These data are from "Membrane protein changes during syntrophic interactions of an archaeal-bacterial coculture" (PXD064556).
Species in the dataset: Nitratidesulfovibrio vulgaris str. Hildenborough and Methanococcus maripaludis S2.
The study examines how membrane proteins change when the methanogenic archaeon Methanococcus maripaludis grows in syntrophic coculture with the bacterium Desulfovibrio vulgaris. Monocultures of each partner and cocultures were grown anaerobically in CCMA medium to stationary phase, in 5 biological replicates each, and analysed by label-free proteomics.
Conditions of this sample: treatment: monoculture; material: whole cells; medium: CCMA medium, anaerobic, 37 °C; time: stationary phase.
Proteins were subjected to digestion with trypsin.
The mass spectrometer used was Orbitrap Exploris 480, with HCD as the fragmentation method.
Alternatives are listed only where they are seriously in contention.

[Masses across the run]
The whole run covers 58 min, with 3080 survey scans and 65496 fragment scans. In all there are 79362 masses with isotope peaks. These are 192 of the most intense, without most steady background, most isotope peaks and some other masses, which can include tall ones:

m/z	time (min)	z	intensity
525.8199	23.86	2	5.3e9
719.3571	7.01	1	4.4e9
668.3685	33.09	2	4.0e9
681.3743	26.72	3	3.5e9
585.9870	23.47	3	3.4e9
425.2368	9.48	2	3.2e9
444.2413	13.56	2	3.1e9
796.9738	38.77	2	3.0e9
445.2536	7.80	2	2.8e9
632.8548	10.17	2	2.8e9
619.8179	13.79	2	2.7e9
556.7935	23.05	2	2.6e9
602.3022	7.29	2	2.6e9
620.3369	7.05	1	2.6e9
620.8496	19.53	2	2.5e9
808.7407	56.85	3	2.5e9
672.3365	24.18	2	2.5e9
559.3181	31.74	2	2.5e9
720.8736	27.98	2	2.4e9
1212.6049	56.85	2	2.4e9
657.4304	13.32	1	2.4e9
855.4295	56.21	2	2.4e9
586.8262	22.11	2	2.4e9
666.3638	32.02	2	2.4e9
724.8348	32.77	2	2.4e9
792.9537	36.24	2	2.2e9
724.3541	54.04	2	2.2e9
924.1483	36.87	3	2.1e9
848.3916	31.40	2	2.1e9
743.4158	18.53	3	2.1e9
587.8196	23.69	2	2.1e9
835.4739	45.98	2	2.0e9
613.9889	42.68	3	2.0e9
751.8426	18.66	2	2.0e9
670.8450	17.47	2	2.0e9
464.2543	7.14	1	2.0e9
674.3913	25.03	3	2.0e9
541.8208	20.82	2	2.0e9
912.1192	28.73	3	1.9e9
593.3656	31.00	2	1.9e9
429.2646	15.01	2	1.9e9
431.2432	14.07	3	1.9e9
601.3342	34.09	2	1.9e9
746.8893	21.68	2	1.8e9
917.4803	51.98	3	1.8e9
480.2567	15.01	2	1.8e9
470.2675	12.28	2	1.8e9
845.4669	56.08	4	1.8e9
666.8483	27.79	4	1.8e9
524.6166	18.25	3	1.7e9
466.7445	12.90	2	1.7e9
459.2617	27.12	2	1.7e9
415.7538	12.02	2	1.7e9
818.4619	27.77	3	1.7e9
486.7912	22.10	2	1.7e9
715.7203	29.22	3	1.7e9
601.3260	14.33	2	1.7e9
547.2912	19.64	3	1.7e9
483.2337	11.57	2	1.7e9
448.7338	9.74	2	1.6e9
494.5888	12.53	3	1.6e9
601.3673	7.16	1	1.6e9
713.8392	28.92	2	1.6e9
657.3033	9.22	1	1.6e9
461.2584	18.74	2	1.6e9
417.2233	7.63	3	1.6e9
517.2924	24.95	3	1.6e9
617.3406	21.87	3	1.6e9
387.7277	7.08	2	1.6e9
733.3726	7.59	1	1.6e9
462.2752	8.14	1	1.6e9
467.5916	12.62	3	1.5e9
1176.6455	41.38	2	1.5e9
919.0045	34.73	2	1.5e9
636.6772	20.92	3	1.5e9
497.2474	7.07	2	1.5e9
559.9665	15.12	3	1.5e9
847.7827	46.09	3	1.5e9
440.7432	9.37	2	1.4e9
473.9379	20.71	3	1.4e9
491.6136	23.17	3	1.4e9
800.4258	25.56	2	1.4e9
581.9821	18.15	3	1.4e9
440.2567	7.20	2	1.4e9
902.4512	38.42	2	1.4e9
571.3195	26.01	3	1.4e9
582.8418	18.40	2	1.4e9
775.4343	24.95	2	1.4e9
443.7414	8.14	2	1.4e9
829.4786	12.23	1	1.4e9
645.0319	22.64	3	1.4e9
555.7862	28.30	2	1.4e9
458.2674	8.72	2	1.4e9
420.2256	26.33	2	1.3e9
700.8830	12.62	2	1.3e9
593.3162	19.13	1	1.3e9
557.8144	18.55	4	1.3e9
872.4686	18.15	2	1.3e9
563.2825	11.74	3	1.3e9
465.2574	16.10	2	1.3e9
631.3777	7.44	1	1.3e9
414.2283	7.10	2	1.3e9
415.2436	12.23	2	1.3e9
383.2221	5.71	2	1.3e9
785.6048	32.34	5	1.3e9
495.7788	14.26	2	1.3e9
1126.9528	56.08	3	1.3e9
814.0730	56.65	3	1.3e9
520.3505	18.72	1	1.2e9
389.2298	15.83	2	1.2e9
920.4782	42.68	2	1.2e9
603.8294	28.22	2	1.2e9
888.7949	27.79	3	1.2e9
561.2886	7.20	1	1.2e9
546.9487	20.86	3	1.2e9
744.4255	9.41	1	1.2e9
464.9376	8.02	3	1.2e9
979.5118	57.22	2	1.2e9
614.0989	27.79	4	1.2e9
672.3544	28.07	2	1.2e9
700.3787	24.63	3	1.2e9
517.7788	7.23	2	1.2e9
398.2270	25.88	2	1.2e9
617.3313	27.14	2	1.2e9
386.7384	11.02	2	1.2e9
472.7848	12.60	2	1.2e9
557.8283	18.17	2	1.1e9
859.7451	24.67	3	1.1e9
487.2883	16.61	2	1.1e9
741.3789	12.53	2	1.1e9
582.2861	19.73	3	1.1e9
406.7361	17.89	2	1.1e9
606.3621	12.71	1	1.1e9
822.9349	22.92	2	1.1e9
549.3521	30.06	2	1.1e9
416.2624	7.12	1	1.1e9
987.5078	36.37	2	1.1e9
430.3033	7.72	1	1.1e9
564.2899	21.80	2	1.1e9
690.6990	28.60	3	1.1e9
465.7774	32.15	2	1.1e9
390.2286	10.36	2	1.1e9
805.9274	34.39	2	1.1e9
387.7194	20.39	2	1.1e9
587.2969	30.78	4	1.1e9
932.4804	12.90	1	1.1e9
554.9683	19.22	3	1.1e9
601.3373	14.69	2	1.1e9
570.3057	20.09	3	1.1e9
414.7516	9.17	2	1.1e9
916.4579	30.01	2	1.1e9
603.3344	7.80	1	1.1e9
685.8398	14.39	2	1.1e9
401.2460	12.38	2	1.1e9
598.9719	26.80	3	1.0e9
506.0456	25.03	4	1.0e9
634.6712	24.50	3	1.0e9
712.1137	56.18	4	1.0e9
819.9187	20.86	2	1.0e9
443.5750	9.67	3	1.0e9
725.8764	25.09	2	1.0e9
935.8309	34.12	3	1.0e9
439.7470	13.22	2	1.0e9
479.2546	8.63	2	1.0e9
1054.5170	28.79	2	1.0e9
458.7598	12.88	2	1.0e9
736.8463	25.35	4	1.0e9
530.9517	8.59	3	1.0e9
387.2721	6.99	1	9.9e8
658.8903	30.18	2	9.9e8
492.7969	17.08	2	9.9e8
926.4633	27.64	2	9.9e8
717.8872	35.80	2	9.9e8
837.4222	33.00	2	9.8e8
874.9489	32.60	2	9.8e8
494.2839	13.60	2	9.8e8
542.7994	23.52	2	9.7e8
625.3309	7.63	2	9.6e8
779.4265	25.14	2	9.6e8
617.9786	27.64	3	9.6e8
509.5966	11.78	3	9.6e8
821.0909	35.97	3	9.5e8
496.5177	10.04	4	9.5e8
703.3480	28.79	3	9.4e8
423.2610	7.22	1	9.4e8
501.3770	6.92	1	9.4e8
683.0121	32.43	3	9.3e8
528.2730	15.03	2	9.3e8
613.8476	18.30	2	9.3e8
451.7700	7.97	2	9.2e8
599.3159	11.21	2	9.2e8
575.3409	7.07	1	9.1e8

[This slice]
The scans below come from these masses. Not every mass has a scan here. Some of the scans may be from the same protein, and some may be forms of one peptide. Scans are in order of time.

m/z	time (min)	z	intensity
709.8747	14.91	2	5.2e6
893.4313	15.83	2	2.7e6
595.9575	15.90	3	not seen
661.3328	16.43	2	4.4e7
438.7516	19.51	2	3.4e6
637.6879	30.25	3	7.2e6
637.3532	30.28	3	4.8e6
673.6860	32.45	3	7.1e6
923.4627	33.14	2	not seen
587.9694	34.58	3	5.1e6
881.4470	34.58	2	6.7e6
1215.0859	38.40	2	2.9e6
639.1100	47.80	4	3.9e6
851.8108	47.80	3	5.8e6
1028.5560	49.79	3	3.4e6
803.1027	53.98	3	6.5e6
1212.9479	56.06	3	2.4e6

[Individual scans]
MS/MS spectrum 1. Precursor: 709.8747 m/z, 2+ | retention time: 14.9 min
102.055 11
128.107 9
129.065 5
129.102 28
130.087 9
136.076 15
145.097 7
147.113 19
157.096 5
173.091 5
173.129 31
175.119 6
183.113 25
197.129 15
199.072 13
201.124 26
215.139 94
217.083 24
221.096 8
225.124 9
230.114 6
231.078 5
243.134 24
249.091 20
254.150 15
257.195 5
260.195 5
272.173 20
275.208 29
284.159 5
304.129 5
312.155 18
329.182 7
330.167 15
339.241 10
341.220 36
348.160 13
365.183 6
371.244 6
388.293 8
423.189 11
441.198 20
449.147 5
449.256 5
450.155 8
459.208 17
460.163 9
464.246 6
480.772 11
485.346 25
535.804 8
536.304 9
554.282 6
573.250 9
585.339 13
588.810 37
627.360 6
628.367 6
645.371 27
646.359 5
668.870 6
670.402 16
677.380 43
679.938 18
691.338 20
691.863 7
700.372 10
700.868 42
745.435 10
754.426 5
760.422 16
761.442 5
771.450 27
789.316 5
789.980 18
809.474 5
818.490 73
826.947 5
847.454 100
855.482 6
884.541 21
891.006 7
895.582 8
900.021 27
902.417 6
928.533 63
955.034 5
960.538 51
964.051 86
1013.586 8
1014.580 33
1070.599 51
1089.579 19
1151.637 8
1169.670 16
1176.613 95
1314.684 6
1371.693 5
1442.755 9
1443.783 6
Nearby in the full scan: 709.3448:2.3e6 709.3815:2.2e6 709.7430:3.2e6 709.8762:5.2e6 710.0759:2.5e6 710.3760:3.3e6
Sequence: EISEISDQEIKK
Chance of being right: 0.99
Peak assignments: a1 at 102.055, y1-H2O at 129.102, y1-NH3 at 130.087, y1 at 147.113, a2 at 215.139, b2-H2O at 225.124, b2 at 243.134, y2 at 275.208, b3-H2O at 312.155, b3 at 330.167, y3 at 388.293, b4-H2O at 441.198, b4 at 459.208, y8^2 at 480.772, b5-H2O at 554.282, y10^2 at 588.810, y5-NH3 at 628.367, precursor-H2O^2 at 700.868, y6 at 760.422, y7 at 847.454, b8 at 902.417, y8 at 960.538, y9 at 1089.579, y10 at 1176.613

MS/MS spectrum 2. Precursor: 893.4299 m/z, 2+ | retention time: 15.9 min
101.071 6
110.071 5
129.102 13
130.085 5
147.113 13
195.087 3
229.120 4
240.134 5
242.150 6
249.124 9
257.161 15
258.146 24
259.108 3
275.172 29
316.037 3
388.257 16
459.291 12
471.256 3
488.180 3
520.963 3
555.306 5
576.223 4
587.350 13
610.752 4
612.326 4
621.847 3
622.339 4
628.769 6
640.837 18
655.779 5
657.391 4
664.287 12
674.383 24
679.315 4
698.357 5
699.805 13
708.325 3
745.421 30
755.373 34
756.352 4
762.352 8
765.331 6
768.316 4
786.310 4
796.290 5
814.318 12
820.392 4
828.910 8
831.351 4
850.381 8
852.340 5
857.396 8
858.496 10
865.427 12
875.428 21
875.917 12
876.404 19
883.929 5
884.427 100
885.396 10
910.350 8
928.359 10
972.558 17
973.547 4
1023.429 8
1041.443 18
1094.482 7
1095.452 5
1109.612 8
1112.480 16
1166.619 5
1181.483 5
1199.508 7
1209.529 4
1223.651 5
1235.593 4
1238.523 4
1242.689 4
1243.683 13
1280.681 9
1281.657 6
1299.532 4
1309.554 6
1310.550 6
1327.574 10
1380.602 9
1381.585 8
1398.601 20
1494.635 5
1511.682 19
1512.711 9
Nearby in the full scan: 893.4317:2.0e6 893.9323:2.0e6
Sequence: EFGGDGGGHNIASGAAIQK
Chance of being right: 0.99
Peak assignments: imm. Q at 101.071, imm. H at 110.071, y1-H2O at 129.102, y1-NH3 at 130.085, y1 at 147.113, internal-GH at 195.087, internal-IQ at 242.150, a2 at 249.124, y2-H2O at 257.161, y2-NH3 at 258.146, b2-H2O at 259.108, y2 at 275.172, y3 at 388.257, y4 at 459.291, b5-H2O at 488.180, y11^2 at 555.306, y6 at 587.350, y13^2 at 612.326, b14^2 at 628.769, y14^2 at 640.837, b15-NH3^2 at 655.779, b15^2 at 664.287, y7 at 674.383, y15^2 at 698.357, b16^2 at 699.805, y8 at 745.421, y17^2 at 755.373, b17^2 at 756.352, b9-H2O at 796.290, b9 at 814.318, b18^2 at 820.392, y18^2 at 828.910, y9 at 858.496, precursor-H2O^2 at 884.427, b10-H2O at 910.350, b10 at 928.359, y10 at 972.558, b11-H2O at 1023.429, b11 at 1041.443, b12-H2O at 1094.482, b12-NH3 at 1095.452, y11 at 1109.612, b12 at 1112.480, y12 at 1166.619, b13-H2O at 1181.483, b13 at 1199.508, y13 at 1223.651, b14-H2O at 1238.523, y14 at 1280.681, b15-H2O at 1309.554, b15-NH3 at 1310.550, b15 at 1327.574, b16-H2O at 1380.602, b16-NH3 at 1381.585, b16 at 1398.601, b17-NH3 at 1494.635, b17 at 1511.682

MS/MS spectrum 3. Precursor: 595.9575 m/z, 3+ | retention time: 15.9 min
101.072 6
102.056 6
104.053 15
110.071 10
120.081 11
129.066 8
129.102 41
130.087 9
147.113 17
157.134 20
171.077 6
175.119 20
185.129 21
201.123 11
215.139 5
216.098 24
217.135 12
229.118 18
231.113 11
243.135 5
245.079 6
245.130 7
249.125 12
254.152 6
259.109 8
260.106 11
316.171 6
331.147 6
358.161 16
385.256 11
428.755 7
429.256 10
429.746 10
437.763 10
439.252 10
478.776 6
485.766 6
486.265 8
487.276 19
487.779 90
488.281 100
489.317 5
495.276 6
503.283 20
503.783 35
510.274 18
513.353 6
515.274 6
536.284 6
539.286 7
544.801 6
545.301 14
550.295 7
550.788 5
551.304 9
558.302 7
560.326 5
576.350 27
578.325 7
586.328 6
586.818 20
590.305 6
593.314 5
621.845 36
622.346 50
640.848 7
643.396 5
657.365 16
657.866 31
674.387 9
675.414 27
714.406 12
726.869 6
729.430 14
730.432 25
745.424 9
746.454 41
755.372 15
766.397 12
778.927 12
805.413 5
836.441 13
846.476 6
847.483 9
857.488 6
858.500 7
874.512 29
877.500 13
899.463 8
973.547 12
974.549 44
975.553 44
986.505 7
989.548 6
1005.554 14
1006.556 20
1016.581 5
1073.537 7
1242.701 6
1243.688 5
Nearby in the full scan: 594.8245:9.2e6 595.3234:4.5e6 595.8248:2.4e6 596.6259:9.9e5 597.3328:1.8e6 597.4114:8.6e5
The same neutral mass as scan 2, at another charge and at about the same time. Shared peaks include scan 2's y1, y7, y8, y9, y14^2 and y17^2.
Sequence: EFGGDGGGHNIASGAAIQK
Chance of being right: 0.90
Peak assignments: imm. Q at 101.072, a1 at 102.056, imm. H at 110.071, imm. F at 120.081, y1-H2O at 129.102, y1-NH3 at 130.087, y1 at 147.113, a2 at 249.125, b2-H2O at 259.109, y14^2 at 640.848, y7-NH3 at 657.365, y7 at 674.387, y16^2 at 726.869, y8 at 745.424, y17^2 at 755.372, y9 at 858.500
Likely also present: ALMQAVSSVKR, 2+, precursor 595.34. Ions: y1 at 175.119, b2 at 185.129, b3 at 316.171, y4 at 489.317, y5 at 576.350, y6 at 675.414, y7 at 746.454, y8 at 874.512, y9 at 1005.554

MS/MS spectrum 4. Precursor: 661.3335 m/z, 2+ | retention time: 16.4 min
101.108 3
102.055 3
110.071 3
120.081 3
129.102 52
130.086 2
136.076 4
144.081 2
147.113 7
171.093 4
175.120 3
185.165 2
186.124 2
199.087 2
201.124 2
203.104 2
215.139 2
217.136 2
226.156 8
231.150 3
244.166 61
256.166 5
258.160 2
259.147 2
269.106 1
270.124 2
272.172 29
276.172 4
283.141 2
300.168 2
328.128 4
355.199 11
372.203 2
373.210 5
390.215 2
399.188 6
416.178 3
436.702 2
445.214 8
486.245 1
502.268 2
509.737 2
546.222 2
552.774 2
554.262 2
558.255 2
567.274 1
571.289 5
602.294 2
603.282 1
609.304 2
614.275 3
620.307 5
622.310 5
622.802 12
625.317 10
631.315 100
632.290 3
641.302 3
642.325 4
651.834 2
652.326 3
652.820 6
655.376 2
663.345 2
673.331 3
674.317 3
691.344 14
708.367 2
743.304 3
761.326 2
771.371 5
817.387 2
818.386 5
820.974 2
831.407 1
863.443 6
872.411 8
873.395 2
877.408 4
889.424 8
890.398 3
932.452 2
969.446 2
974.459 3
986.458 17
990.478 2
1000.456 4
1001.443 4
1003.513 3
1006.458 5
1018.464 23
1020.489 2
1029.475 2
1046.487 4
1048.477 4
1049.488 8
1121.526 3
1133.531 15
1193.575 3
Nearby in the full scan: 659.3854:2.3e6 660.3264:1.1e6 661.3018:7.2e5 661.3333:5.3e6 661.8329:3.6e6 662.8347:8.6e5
Sequence: no confident match

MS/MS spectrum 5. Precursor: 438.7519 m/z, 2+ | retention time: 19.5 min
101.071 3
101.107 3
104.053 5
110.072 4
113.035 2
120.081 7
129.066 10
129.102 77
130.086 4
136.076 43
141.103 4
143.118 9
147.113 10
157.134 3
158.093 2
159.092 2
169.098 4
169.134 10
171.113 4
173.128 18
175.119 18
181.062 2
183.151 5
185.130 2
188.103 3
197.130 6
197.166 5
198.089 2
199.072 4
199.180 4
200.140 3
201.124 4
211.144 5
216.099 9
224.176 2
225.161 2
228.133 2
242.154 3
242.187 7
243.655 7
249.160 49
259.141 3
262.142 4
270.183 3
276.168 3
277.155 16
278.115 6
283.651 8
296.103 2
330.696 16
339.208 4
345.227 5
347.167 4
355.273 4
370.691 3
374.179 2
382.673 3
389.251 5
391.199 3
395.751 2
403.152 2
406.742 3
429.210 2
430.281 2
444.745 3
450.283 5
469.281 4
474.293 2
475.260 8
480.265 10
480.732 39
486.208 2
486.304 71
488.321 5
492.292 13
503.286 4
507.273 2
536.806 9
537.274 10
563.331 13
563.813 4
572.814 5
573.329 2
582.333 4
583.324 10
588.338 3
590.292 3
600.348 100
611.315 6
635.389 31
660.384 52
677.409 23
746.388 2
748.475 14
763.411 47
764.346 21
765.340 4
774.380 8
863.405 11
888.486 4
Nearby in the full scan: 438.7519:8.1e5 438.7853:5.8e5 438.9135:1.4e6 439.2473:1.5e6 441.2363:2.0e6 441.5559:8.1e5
Sequence: IYNPITR
Chance of being right: 0.99
Peak assignments: imm. Y at 136.076, y1-NH3 at 158.093, y1 at 175.119, y4^2 at 243.655, a2 at 249.160, b2-H2O at 259.141, y2 at 276.168, b2 at 277.155, y3 at 389.251, b3 at 391.199, y4-NH3 at 469.281, y4 at 486.304, y5-H2O at 582.333, b5-H2O at 583.324, y5 at 600.348, y6-NH3 at 746.388, y6 at 763.411

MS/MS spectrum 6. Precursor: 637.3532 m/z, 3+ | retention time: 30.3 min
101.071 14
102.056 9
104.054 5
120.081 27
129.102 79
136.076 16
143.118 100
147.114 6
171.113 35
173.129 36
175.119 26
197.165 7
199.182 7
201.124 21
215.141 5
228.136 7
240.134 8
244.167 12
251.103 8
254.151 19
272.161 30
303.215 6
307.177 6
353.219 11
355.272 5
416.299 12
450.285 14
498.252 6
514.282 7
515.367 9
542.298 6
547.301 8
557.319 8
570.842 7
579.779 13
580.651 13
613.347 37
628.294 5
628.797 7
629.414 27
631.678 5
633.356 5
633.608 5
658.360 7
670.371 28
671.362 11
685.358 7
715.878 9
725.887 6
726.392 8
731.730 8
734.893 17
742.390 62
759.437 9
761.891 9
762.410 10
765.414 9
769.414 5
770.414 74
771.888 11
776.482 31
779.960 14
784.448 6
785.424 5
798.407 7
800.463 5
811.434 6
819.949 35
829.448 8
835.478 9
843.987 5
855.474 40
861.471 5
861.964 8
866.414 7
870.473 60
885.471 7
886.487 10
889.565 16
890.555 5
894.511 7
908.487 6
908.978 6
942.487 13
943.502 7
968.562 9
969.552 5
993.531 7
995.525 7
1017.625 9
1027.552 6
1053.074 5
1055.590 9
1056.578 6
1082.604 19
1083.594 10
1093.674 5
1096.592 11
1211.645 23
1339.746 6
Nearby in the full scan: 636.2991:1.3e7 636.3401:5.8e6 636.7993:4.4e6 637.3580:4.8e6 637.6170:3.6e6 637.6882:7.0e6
Sequence: GITVAEKENLLEYFKR
Chance of being right: 0.99
Peak assignments: imm. E at 102.056, imm. F at 120.081, imm. Y at 136.076, a2 at 143.118, b2 at 171.113, internal-TV-CO at 173.129, y1 at 175.119, internal-TV at 201.124, internal-IT at 215.141, internal-NL at 228.136, a3 at 244.167, b3-H2O at 254.151, b3 at 272.161, y2 at 303.215, y4^2 at 307.177, b4-H2O at 353.219, y3 at 450.285, y14^3 at 580.651, y4 at 613.347, precursor-NH3^3 at 631.678, y10^2 at 670.371, y11-H2O^2 at 725.887, y11-H2O^2 M+1 at 726.392, y11^2 at 734.893, y5 at 742.390, y12^2 at 770.414, y13^2 at 819.949, y6 at 855.474, y14-H2O^2 at 861.471, y14-NH3^2 at 861.964, y14^2 at 870.473, b9 at 942.487, y7 at 968.562, y8 at 1082.604, y9 at 1211.645, y10 at 1339.746
Likely also present: KLISDTTTQGGKEAVQLFNVLKR, 4+, precursor 637.37. Ions: b3 at 355.272, y3 at 416.299, y4 at 515.367, y5 at 629.414, y6 at 776.482, y7 at 889.565, y8 at 1017.625

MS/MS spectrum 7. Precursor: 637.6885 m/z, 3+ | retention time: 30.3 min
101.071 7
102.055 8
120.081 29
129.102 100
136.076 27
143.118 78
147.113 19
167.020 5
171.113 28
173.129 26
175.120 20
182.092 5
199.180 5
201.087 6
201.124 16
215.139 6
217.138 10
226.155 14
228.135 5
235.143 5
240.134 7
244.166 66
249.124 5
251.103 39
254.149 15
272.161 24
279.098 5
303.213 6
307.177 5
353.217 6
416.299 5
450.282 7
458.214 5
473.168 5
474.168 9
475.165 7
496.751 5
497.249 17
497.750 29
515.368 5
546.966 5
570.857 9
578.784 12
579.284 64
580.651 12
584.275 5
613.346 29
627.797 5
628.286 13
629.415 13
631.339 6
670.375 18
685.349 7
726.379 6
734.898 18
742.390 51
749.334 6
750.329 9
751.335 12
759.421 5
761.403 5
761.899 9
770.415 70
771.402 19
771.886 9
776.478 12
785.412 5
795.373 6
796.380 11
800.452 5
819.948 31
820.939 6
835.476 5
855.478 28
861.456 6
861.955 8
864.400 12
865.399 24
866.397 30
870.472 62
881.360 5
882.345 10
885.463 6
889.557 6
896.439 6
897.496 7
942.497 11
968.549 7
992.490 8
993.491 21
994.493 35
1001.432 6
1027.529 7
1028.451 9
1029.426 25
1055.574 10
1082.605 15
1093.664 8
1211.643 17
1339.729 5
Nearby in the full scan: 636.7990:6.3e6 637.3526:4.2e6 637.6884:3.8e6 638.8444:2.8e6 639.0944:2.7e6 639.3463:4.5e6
Sequence: GITVAEKENLLEYFKR via the M+1 peak
Chance of being right: 0.99
Peak assignments: imm. E at 102.055, imm. F at 120.081, imm. Y at 136.076, a2 at 143.118, b2 at 171.113, internal-TV-CO at 173.129, y1 at 175.120, internal-AE at 201.087, internal-TV at 201.124, internal-IT at 215.139, internal-NL at 228.135, a3 at 244.166, b3-H2O at 254.149, b3 at 272.161, y2 at 303.213, y4^2 at 307.177, b4-H2O at 353.217, y3 at 450.282, y13^3 at 546.966, y14^3 at 580.651, y4 at 613.346, y10^2 at 670.375, y11-NH3^2 at 726.379, y11^2 at 734.898, y5 at 742.390, y12-H2O^2 at 761.403, y12-NH3^2 at 761.899, y12^2 at 770.415, y13^2 at 819.948, y6 at 855.478, y14-H2O^2 at 861.456, y14-NH3^2 at 861.955, y14^2 at 870.472, b9 at 942.497, y7 at 968.549, b10 at 1055.574, y8 at 1082.605, y9 at 1211.643, y10 at 1339.729

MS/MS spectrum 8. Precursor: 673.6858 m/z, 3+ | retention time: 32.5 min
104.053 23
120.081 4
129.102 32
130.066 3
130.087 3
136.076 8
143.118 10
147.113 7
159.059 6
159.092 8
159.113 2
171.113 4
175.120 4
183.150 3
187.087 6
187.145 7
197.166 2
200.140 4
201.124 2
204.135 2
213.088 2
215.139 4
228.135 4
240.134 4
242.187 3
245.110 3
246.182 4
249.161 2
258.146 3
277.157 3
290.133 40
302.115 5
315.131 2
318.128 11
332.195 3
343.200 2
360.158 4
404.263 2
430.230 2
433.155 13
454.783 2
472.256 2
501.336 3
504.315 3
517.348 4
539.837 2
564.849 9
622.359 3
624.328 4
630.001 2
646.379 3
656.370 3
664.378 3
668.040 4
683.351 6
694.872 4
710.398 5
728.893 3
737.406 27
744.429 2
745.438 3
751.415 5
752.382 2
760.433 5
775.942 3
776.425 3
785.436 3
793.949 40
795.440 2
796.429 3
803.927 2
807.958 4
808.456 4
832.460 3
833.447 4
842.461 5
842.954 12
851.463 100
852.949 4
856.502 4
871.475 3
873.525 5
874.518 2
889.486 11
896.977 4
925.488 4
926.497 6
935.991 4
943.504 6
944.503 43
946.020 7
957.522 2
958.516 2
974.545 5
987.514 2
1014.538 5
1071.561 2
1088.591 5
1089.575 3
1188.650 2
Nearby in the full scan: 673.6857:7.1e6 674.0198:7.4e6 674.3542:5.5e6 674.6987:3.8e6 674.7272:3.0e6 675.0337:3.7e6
Sequence: MWDLETDRVLNEIKTR
Chance of being right: 0.99
Peak assignments: imm. M at 104.053, imm. W at 159.092, y1 at 175.120, internal-LN-CO at 200.140, internal-LN at 228.135, internal-IK at 242.187, a2 at 290.133, internal-WD at 302.115, b2 at 318.128, y3 at 404.263, b3 at 433.155, internal-TDRV at 472.256, y4 at 517.348, y9^2 at 564.849, y10^2 at 622.359, y15^3 at 630.001, y11-NH3^2 at 664.378, y12-NH3^2 at 728.893, y12^2 at 737.406, y6 at 760.433, y13-NH3^2 at 785.436, y13^2 at 793.949, y14-H2O^2 at 842.461, y14-NH3^2 at 842.954, y14^2 at 851.463, y7 at 873.525, y15-NH3^2 at 935.991, y15^2 at 944.503

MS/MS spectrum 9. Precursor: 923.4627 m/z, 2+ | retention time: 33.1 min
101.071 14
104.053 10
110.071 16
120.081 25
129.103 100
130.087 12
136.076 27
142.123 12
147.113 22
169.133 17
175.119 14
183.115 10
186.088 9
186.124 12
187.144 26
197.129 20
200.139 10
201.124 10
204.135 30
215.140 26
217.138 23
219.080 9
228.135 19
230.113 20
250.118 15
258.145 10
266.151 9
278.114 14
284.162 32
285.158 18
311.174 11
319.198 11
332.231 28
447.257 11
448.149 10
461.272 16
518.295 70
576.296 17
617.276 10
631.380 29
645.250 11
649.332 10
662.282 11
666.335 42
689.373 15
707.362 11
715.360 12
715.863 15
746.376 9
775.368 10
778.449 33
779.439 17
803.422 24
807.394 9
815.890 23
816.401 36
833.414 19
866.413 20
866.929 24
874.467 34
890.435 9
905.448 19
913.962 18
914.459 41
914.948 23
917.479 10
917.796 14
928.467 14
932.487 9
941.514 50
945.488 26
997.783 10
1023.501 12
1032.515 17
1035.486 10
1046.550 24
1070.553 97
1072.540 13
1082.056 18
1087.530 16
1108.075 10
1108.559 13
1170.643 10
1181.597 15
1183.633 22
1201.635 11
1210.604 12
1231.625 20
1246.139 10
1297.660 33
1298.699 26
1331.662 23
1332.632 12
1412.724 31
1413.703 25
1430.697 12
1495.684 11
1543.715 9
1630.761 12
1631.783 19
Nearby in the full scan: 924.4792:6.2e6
Sequence: LTSMDNIEYFIGEKGK via the M+1 peak
Chance of being right: 0.99
Peak assignments: imm. M at 104.053, imm. F at 120.081, y1-H2O at 129.103, y1-NH3 at 130.087, imm. Y at 136.076, y1 at 147.113, y2-H2O at 186.124, a2 at 187.144, b2-H2O at 197.129, internal-NI-CO at 200.139, y2 at 204.135, b2 at 215.140, internal-SM at 219.080, internal-NI at 228.135, internal-EK at 258.145, b3-H2O at 284.162, y3 at 332.231, internal-SMDN at 448.149, y4 at 461.272, y5 at 518.295, y6 at 631.380, b6-NH3 at 645.250, y11^2 at 649.332, b6 at 662.282, b7 at 775.368, y7 at 778.449, y14-NH3^2 at 807.394, y14^2 at 815.890, y15^2 at 866.413, precursor-H2O^2 at 913.962, precursor-NH3^2 at 914.459, y8 at 941.514, y9 at 1070.553, y10 at 1183.633, y11 at 1297.660, y12 at 1412.724, b13-H2O at 1495.684, y14 at 1630.761

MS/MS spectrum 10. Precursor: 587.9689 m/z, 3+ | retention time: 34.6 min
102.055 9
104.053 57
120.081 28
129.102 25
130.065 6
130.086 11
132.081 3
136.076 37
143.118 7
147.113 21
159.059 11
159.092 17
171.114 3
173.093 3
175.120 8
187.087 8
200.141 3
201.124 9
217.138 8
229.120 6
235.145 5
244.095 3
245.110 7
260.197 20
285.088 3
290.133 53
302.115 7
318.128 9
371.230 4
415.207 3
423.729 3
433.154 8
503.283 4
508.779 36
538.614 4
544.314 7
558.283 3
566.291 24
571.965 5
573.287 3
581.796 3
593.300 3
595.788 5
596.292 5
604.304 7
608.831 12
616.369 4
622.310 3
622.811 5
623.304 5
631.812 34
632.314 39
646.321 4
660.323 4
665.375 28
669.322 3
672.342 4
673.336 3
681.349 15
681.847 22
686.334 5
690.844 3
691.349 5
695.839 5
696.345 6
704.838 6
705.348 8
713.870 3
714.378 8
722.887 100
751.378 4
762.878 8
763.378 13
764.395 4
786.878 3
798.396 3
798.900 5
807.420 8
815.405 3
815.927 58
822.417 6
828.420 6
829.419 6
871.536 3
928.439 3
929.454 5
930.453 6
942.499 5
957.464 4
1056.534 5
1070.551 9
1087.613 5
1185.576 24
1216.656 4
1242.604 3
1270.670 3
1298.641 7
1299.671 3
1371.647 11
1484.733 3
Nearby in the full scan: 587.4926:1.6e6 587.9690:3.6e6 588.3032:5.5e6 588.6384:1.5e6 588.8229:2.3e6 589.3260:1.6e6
Against scan 8, the neutral mass is about 257.15 Da lighter. The peaks in common include scan 8's b2 and b3. Shifted by that mass, divided by the ion's charge: scan 8's y3 to 147.113 (y1 here), y4 to 260.197 (y2 here), y6 to 503.283 (y4 here), y7 to 616.369 (y5 here), y12^2 to 608.831 (y10^2 here).
Sequence: MWDLETDRVLNEIK
Chance of being right: 0.99
Peak assignments: imm. E at 102.055, imm. M at 104.053, y1-H2O at 129.102, y1-NH3 at 130.086, y1 at 147.113, imm. W at 159.092, internal-DL-CO at 201.124, internal-DL at 229.120, internal-NE at 244.095, y2 at 260.197, a2 at 290.133, internal-WD at 302.115, b2 at 318.128, y3-H2O at 371.230, b3 at 433.154, y4 at 503.283, y9^2 at 544.314, y10^2 at 608.831, y5 at 616.369, y11^2 at 665.375, y12-NH3^2 at 714.378, y12^2 at 722.887, y13-NH3^2 at 807.420, y13^2 at 815.927, y7 at 871.536, y9 at 1087.613, y10 at 1216.656

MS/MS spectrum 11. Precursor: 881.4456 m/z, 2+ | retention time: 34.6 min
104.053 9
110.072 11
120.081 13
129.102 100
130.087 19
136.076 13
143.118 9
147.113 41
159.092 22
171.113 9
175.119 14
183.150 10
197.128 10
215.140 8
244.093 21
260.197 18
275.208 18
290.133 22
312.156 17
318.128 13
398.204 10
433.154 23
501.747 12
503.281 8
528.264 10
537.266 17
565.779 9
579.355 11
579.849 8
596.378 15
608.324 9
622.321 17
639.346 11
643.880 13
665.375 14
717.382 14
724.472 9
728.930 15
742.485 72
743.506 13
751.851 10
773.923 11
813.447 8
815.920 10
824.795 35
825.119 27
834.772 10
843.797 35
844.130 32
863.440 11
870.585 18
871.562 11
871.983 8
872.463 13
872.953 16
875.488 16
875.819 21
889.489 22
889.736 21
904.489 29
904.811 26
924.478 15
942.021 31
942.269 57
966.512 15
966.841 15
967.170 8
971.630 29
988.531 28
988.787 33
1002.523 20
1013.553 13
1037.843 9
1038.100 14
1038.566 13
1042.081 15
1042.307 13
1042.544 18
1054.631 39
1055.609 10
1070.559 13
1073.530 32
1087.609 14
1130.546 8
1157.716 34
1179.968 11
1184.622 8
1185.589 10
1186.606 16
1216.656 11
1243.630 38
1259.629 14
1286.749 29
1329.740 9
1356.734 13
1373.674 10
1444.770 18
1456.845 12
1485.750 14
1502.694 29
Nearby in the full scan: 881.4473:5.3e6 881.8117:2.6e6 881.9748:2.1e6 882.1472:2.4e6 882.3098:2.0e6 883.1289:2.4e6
Same neutral mass as scan 10, in a different charge state and at about the same time. The peaks in common include scan 10's b3, y1, y2, y4, y9, y10, y11^2 and y13^2.
Sequence: MWDLETDRVLNEIK
Chance of being right: 0.99
Peak assignments: imm. M at 104.053, y1-H2O at 129.102, y1-NH3 at 130.087, y1 at 147.113, imm. W at 159.092, y2 at 260.197, a2 at 290.133, b2 at 318.128, b3 at 433.154, y4 at 503.281, y11^2 at 665.375, b12^2 at 751.851, y13^2 at 815.920, y9 at 1087.609, y10 at 1216.656, y11 at 1329.740, y12 at 1444.770, b12 at 1502.694

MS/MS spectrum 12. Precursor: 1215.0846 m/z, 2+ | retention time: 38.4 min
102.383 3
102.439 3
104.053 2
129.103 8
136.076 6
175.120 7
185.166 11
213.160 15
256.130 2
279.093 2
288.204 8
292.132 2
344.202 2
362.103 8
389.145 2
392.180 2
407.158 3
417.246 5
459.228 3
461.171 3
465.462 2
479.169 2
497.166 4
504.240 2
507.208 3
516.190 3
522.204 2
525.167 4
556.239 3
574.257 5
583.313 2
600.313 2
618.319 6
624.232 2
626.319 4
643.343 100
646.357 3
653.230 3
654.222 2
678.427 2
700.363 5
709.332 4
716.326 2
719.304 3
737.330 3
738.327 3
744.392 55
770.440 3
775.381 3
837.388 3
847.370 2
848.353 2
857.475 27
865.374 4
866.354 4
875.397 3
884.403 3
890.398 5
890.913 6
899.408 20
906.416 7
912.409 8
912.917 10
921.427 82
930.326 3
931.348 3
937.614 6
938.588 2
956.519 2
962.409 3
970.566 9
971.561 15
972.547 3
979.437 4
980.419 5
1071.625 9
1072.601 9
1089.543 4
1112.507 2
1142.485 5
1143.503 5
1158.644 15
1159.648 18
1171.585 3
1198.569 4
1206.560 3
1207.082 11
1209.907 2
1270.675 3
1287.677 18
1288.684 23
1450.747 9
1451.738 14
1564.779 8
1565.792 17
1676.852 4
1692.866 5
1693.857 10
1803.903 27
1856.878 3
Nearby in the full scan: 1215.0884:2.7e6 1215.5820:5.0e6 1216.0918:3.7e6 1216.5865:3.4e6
Sequence: IVMDDYQNYESTLLTPEELR
Chance of being right: 0.50
Not ruled out: IVMDDYQNYESTLITPEELR 0.50
These differ only by I and L, which have the same mass.
Peak assignments for the first candidate: imm. M at 104.053, imm. Y at 136.076, y1 at 175.120, a2 at 185.166, b2 at 213.160, y2 at 288.204, internal-YQ at 292.132, b3 at 344.202, internal-MDD at 362.103, internal-DYQ at 407.158, y3 at 417.246, b4 at 459.228, internal-VMDD at 461.171, internal-MDDY at 525.167, b5-H2O at 556.239, b5 at 574.257, y5-NH3 at 626.319, y5 at 643.343, b6-H2O at 719.304, b6 at 737.330, y6 at 744.392, a7 at 837.388, b7-H2O at 847.370, b7-NH3 at 848.353, y7 at 857.475, b7 at 865.374, b8-NH3 at 962.409, y8 at 970.566, b9 at 1142.485, y10 at 1158.644, y10 M+1 at 1159.648, precursor-NH3^2 at 1206.560, y11 at 1287.677, y11 M+1 at 1288.684, y12 at 1450.747, y13 at 1564.779, y14 at 1692.866

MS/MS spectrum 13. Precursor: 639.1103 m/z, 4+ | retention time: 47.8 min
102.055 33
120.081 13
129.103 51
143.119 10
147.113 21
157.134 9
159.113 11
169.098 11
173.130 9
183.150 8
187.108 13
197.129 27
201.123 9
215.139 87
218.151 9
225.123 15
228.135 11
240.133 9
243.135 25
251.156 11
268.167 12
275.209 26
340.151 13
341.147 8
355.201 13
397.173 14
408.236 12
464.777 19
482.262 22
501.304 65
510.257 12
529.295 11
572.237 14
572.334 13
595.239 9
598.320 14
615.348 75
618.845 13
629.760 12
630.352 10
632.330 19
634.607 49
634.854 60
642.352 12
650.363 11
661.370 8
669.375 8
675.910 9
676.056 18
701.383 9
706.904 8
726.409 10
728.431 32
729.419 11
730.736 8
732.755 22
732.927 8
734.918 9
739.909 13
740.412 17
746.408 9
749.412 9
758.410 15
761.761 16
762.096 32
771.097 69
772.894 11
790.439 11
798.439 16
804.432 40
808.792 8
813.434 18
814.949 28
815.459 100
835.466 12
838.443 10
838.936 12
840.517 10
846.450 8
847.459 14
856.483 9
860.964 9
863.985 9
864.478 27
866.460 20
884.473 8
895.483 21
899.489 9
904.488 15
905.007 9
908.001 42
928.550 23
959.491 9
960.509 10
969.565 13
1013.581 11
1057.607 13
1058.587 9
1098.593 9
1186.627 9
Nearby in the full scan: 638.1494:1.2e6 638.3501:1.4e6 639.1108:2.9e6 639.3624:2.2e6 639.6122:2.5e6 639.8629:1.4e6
Sequence: ELDGIDKIKEILEELSINPEKK
Chance of being right: 0.99
Peak assignments: a1 at 102.055, y1-H2O at 129.103, y1 at 147.113, internal-LS-CO at 173.130, internal-LS at 201.123, a2 at 215.139, b2-H2O at 225.123, internal-IN at 228.135, b2 at 243.135, y4^2 at 251.156, y2 at 275.209, b3-H2O at 340.151, internal-NPE at 341.147, internal-PEK at 355.201, b4-H2O at 397.173, y7^2 at 408.236, y8^2 at 464.777, y4 at 501.304, b5-H2O at 510.257, y9^2 at 529.295, y5-NH3 at 598.320, y5 at 615.348, b11-H2O^2 at 618.845, precursor-H2O^4 at 634.607, precursor-NH3^4 at 634.854, y11^2 at 650.363, y17^3 at 676.056, y12^2 at 706.904, y6 at 728.431, y19^3 at 732.755, b13-H2O^2 at 739.909, b13-NH3^2 at 740.412, y20^3 at 771.097, y7-NH3 at 798.439, b14-H2O^2 at 804.432, y21^3 at 808.792, b14^2 at 813.434, y7 at 815.459, y14^2 at 835.466, a8 at 856.483, b15-H2O^2 at 860.964, b8-H2O at 866.460, b8 at 884.473, b16-H2O^2 at 904.488, y8 at 928.550, y17^2 at 1013.581, y10 at 1186.627

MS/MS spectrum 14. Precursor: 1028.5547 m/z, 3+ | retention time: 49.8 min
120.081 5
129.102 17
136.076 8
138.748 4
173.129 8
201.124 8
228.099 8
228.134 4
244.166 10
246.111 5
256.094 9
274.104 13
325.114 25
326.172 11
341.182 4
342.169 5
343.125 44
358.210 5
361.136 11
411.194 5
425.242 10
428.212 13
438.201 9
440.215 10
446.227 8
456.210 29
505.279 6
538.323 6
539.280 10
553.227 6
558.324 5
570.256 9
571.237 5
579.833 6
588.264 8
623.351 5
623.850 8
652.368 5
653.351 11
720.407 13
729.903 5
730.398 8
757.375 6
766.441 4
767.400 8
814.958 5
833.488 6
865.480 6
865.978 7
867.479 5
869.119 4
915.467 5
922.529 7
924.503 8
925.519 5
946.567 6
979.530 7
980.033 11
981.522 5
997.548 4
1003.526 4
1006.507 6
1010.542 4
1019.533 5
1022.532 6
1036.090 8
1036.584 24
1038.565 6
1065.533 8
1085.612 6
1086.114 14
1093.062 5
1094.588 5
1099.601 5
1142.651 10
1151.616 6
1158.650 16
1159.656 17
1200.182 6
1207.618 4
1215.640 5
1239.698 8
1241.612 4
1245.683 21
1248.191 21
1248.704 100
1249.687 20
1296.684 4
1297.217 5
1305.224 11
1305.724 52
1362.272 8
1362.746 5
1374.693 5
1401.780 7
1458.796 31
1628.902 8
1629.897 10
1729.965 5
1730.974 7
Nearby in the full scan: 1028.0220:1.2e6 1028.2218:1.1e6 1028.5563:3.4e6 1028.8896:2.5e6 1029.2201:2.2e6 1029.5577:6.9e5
Sequence: no reliable match

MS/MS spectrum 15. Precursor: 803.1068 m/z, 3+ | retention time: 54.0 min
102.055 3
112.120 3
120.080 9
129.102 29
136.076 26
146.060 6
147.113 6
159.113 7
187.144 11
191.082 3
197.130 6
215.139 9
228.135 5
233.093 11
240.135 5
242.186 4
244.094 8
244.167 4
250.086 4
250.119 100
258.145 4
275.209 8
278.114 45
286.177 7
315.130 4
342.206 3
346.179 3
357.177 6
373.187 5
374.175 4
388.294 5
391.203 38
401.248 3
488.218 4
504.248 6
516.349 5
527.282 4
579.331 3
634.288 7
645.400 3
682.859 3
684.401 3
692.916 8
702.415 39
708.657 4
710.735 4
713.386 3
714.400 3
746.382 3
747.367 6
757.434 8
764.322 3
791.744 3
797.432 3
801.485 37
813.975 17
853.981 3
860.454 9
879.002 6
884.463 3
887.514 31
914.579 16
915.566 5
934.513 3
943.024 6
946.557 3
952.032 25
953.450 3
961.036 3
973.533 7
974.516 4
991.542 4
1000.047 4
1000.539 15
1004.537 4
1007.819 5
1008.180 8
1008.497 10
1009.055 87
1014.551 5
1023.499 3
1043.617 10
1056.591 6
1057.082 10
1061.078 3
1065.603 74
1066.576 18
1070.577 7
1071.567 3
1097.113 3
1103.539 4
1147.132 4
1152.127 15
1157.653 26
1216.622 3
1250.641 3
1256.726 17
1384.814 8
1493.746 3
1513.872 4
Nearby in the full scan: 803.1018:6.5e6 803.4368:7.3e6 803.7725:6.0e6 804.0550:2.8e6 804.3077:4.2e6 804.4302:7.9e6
Sequence: NYLNEFLEKVNEIVGEQLKK
Chance of being right: 0.99
Peak assignments: imm. E at 102.055, imm. F at 120.080, y1-H2O at 129.102, imm. Y at 136.076, y1 at 147.113, internal-LN at 228.135, internal-EK-H2O at 240.135, internal-LK at 242.186, internal-NE at 244.094, a2 at 250.119, internal-EK at 258.145, y2 at 275.209, b2 at 278.114, internal-GEQ at 315.130, internal-EIV at 342.206, internal-LNE at 357.177, b3-H2O at 373.187, b3-NH3 at 374.175, y3 at 388.294, b3 at 391.203, y7^2 at 401.248, b4-NH3 at 488.218, internal-LNEF at 504.248, y4 at 516.349, y10^2 at 579.331, b5 at 634.288, y5 at 645.400, b11^2 at 682.859, y6-H2O at 684.401, y12^2 at 692.916, y6 at 702.415, y18^3 at 710.735, b12^2 at 747.367, y13^2 at 757.434, b6-NH3 at 764.322, precursor-NH3^3 at 797.432, y7 at 801.485, y14^2 at 813.975, y15-NH3^2 at 879.002, y15^2 at 887.514, y8 at 914.579, y16-H2O^2 at 943.024, y16^2 at 952.032, y17-H2O^2 at 1000.047, y17-NH3^2 at 1000.539, y17^2 at 1009.055, y9 at 1043.617, y18-H2O^2 at 1056.591, y18-NH3^2 at 1057.082, y18^2 at 1065.603, y19^2 at 1147.132, y10 at 1157.653, b10 at 1250.641, y11 at 1256.726, y12 at 1384.814, b12 at 1493.746, y13 at 1513.872

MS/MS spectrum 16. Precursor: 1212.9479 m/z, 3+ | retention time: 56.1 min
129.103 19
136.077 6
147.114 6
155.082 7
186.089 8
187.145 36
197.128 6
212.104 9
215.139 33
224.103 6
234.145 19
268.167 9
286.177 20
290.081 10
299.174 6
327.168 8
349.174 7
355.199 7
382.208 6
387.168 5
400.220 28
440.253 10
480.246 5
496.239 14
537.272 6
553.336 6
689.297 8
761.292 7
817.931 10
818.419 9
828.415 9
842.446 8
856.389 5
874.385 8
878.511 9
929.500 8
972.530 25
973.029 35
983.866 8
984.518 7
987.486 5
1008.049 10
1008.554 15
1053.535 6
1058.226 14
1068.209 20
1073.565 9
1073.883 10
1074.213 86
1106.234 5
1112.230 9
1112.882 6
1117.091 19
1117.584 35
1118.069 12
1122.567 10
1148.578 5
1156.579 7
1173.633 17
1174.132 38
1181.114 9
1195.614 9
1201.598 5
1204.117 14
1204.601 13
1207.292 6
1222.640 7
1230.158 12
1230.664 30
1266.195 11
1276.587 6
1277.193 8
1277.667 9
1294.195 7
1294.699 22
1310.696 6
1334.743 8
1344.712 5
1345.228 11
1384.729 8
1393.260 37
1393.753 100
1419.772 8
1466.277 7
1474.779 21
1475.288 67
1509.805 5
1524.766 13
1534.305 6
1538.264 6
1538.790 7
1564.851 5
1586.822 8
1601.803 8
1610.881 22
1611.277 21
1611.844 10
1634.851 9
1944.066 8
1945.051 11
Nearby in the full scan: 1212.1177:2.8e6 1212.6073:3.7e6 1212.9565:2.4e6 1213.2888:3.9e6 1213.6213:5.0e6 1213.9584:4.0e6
Sequence: unidentified

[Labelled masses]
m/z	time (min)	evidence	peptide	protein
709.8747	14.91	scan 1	EISEISDQEIKK	2-(3-amino-3-carboxypropyl)histidine synthase (Q6M0T1)
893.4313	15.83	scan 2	EFGGDGGGHNIASGAAIQK	RecJ related protein (Q6LZS6)
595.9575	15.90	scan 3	EFGGDGGGHNIASGAAIQK	RecJ related protein (Q6LZS6)
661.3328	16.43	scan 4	unassigned	-
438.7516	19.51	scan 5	IYNPITR	2-(3-amino-3-carboxypropyl)histidine synthase (Q6M0T1)
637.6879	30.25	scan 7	GITVAEKENLLEYFKR via the M+1 peak	RecJ related protein (Q6LZS6)
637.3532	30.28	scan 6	GITVAEKENLLEYFKR	RecJ related protein (Q6LZS6)
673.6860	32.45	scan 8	MWDLETDRVLNEIKTR	2-(3-amino-3-carboxypropyl)histidine synthase (Q6M0T1)
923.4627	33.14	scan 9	LTSMDNIEYFIGEKGK via the M+1 peak	RecJ related protein (Q6LZS6)
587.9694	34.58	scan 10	MWDLETDRVLNEIK	2-(3-amino-3-carboxypropyl)histidine synthase (Q6M0T1)
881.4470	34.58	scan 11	MWDLETDRVLNEIK	2-(3-amino-3-carboxypropyl)histidine synthase (Q6M0T1)
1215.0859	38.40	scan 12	IVMDDYQNYESTLLTPEELR (I or L uncertain)	2-(3-amino-3-carboxypropyl)histidine synthase (Q6M0T1)
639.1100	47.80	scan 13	ELDGIDKIKEILEELSINPEKK	RecJ related protein (Q6LZS6)
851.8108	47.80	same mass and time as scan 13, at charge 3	ELDGIDKIKEILEELSINPEKK	RecJ related protein (Q6LZS6)
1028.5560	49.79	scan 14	unassigned	-
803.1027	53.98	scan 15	NYLNEFLEKVNEIVGEQLKK	RecJ related protein (Q6LZS6)
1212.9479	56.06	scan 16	unassigned	-

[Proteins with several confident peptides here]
- Scans 1, 5, 8, 10, 11 and 12: 5 peptides of 2-(3-amino-3-carboxypropyl)histidine synthase (MMP0188, Q6M0T1). These scans cover residues 1-16, 174-192 and 270-289 of its 309 residues.
- Scans 2, 3, 6, 7, 9, 13 and 15: 5 peptides of RecJ related protein (MMP0547, Q6LZS6). These scans cover residues 217-254, 328-343 and 393-431 of its 431 residues.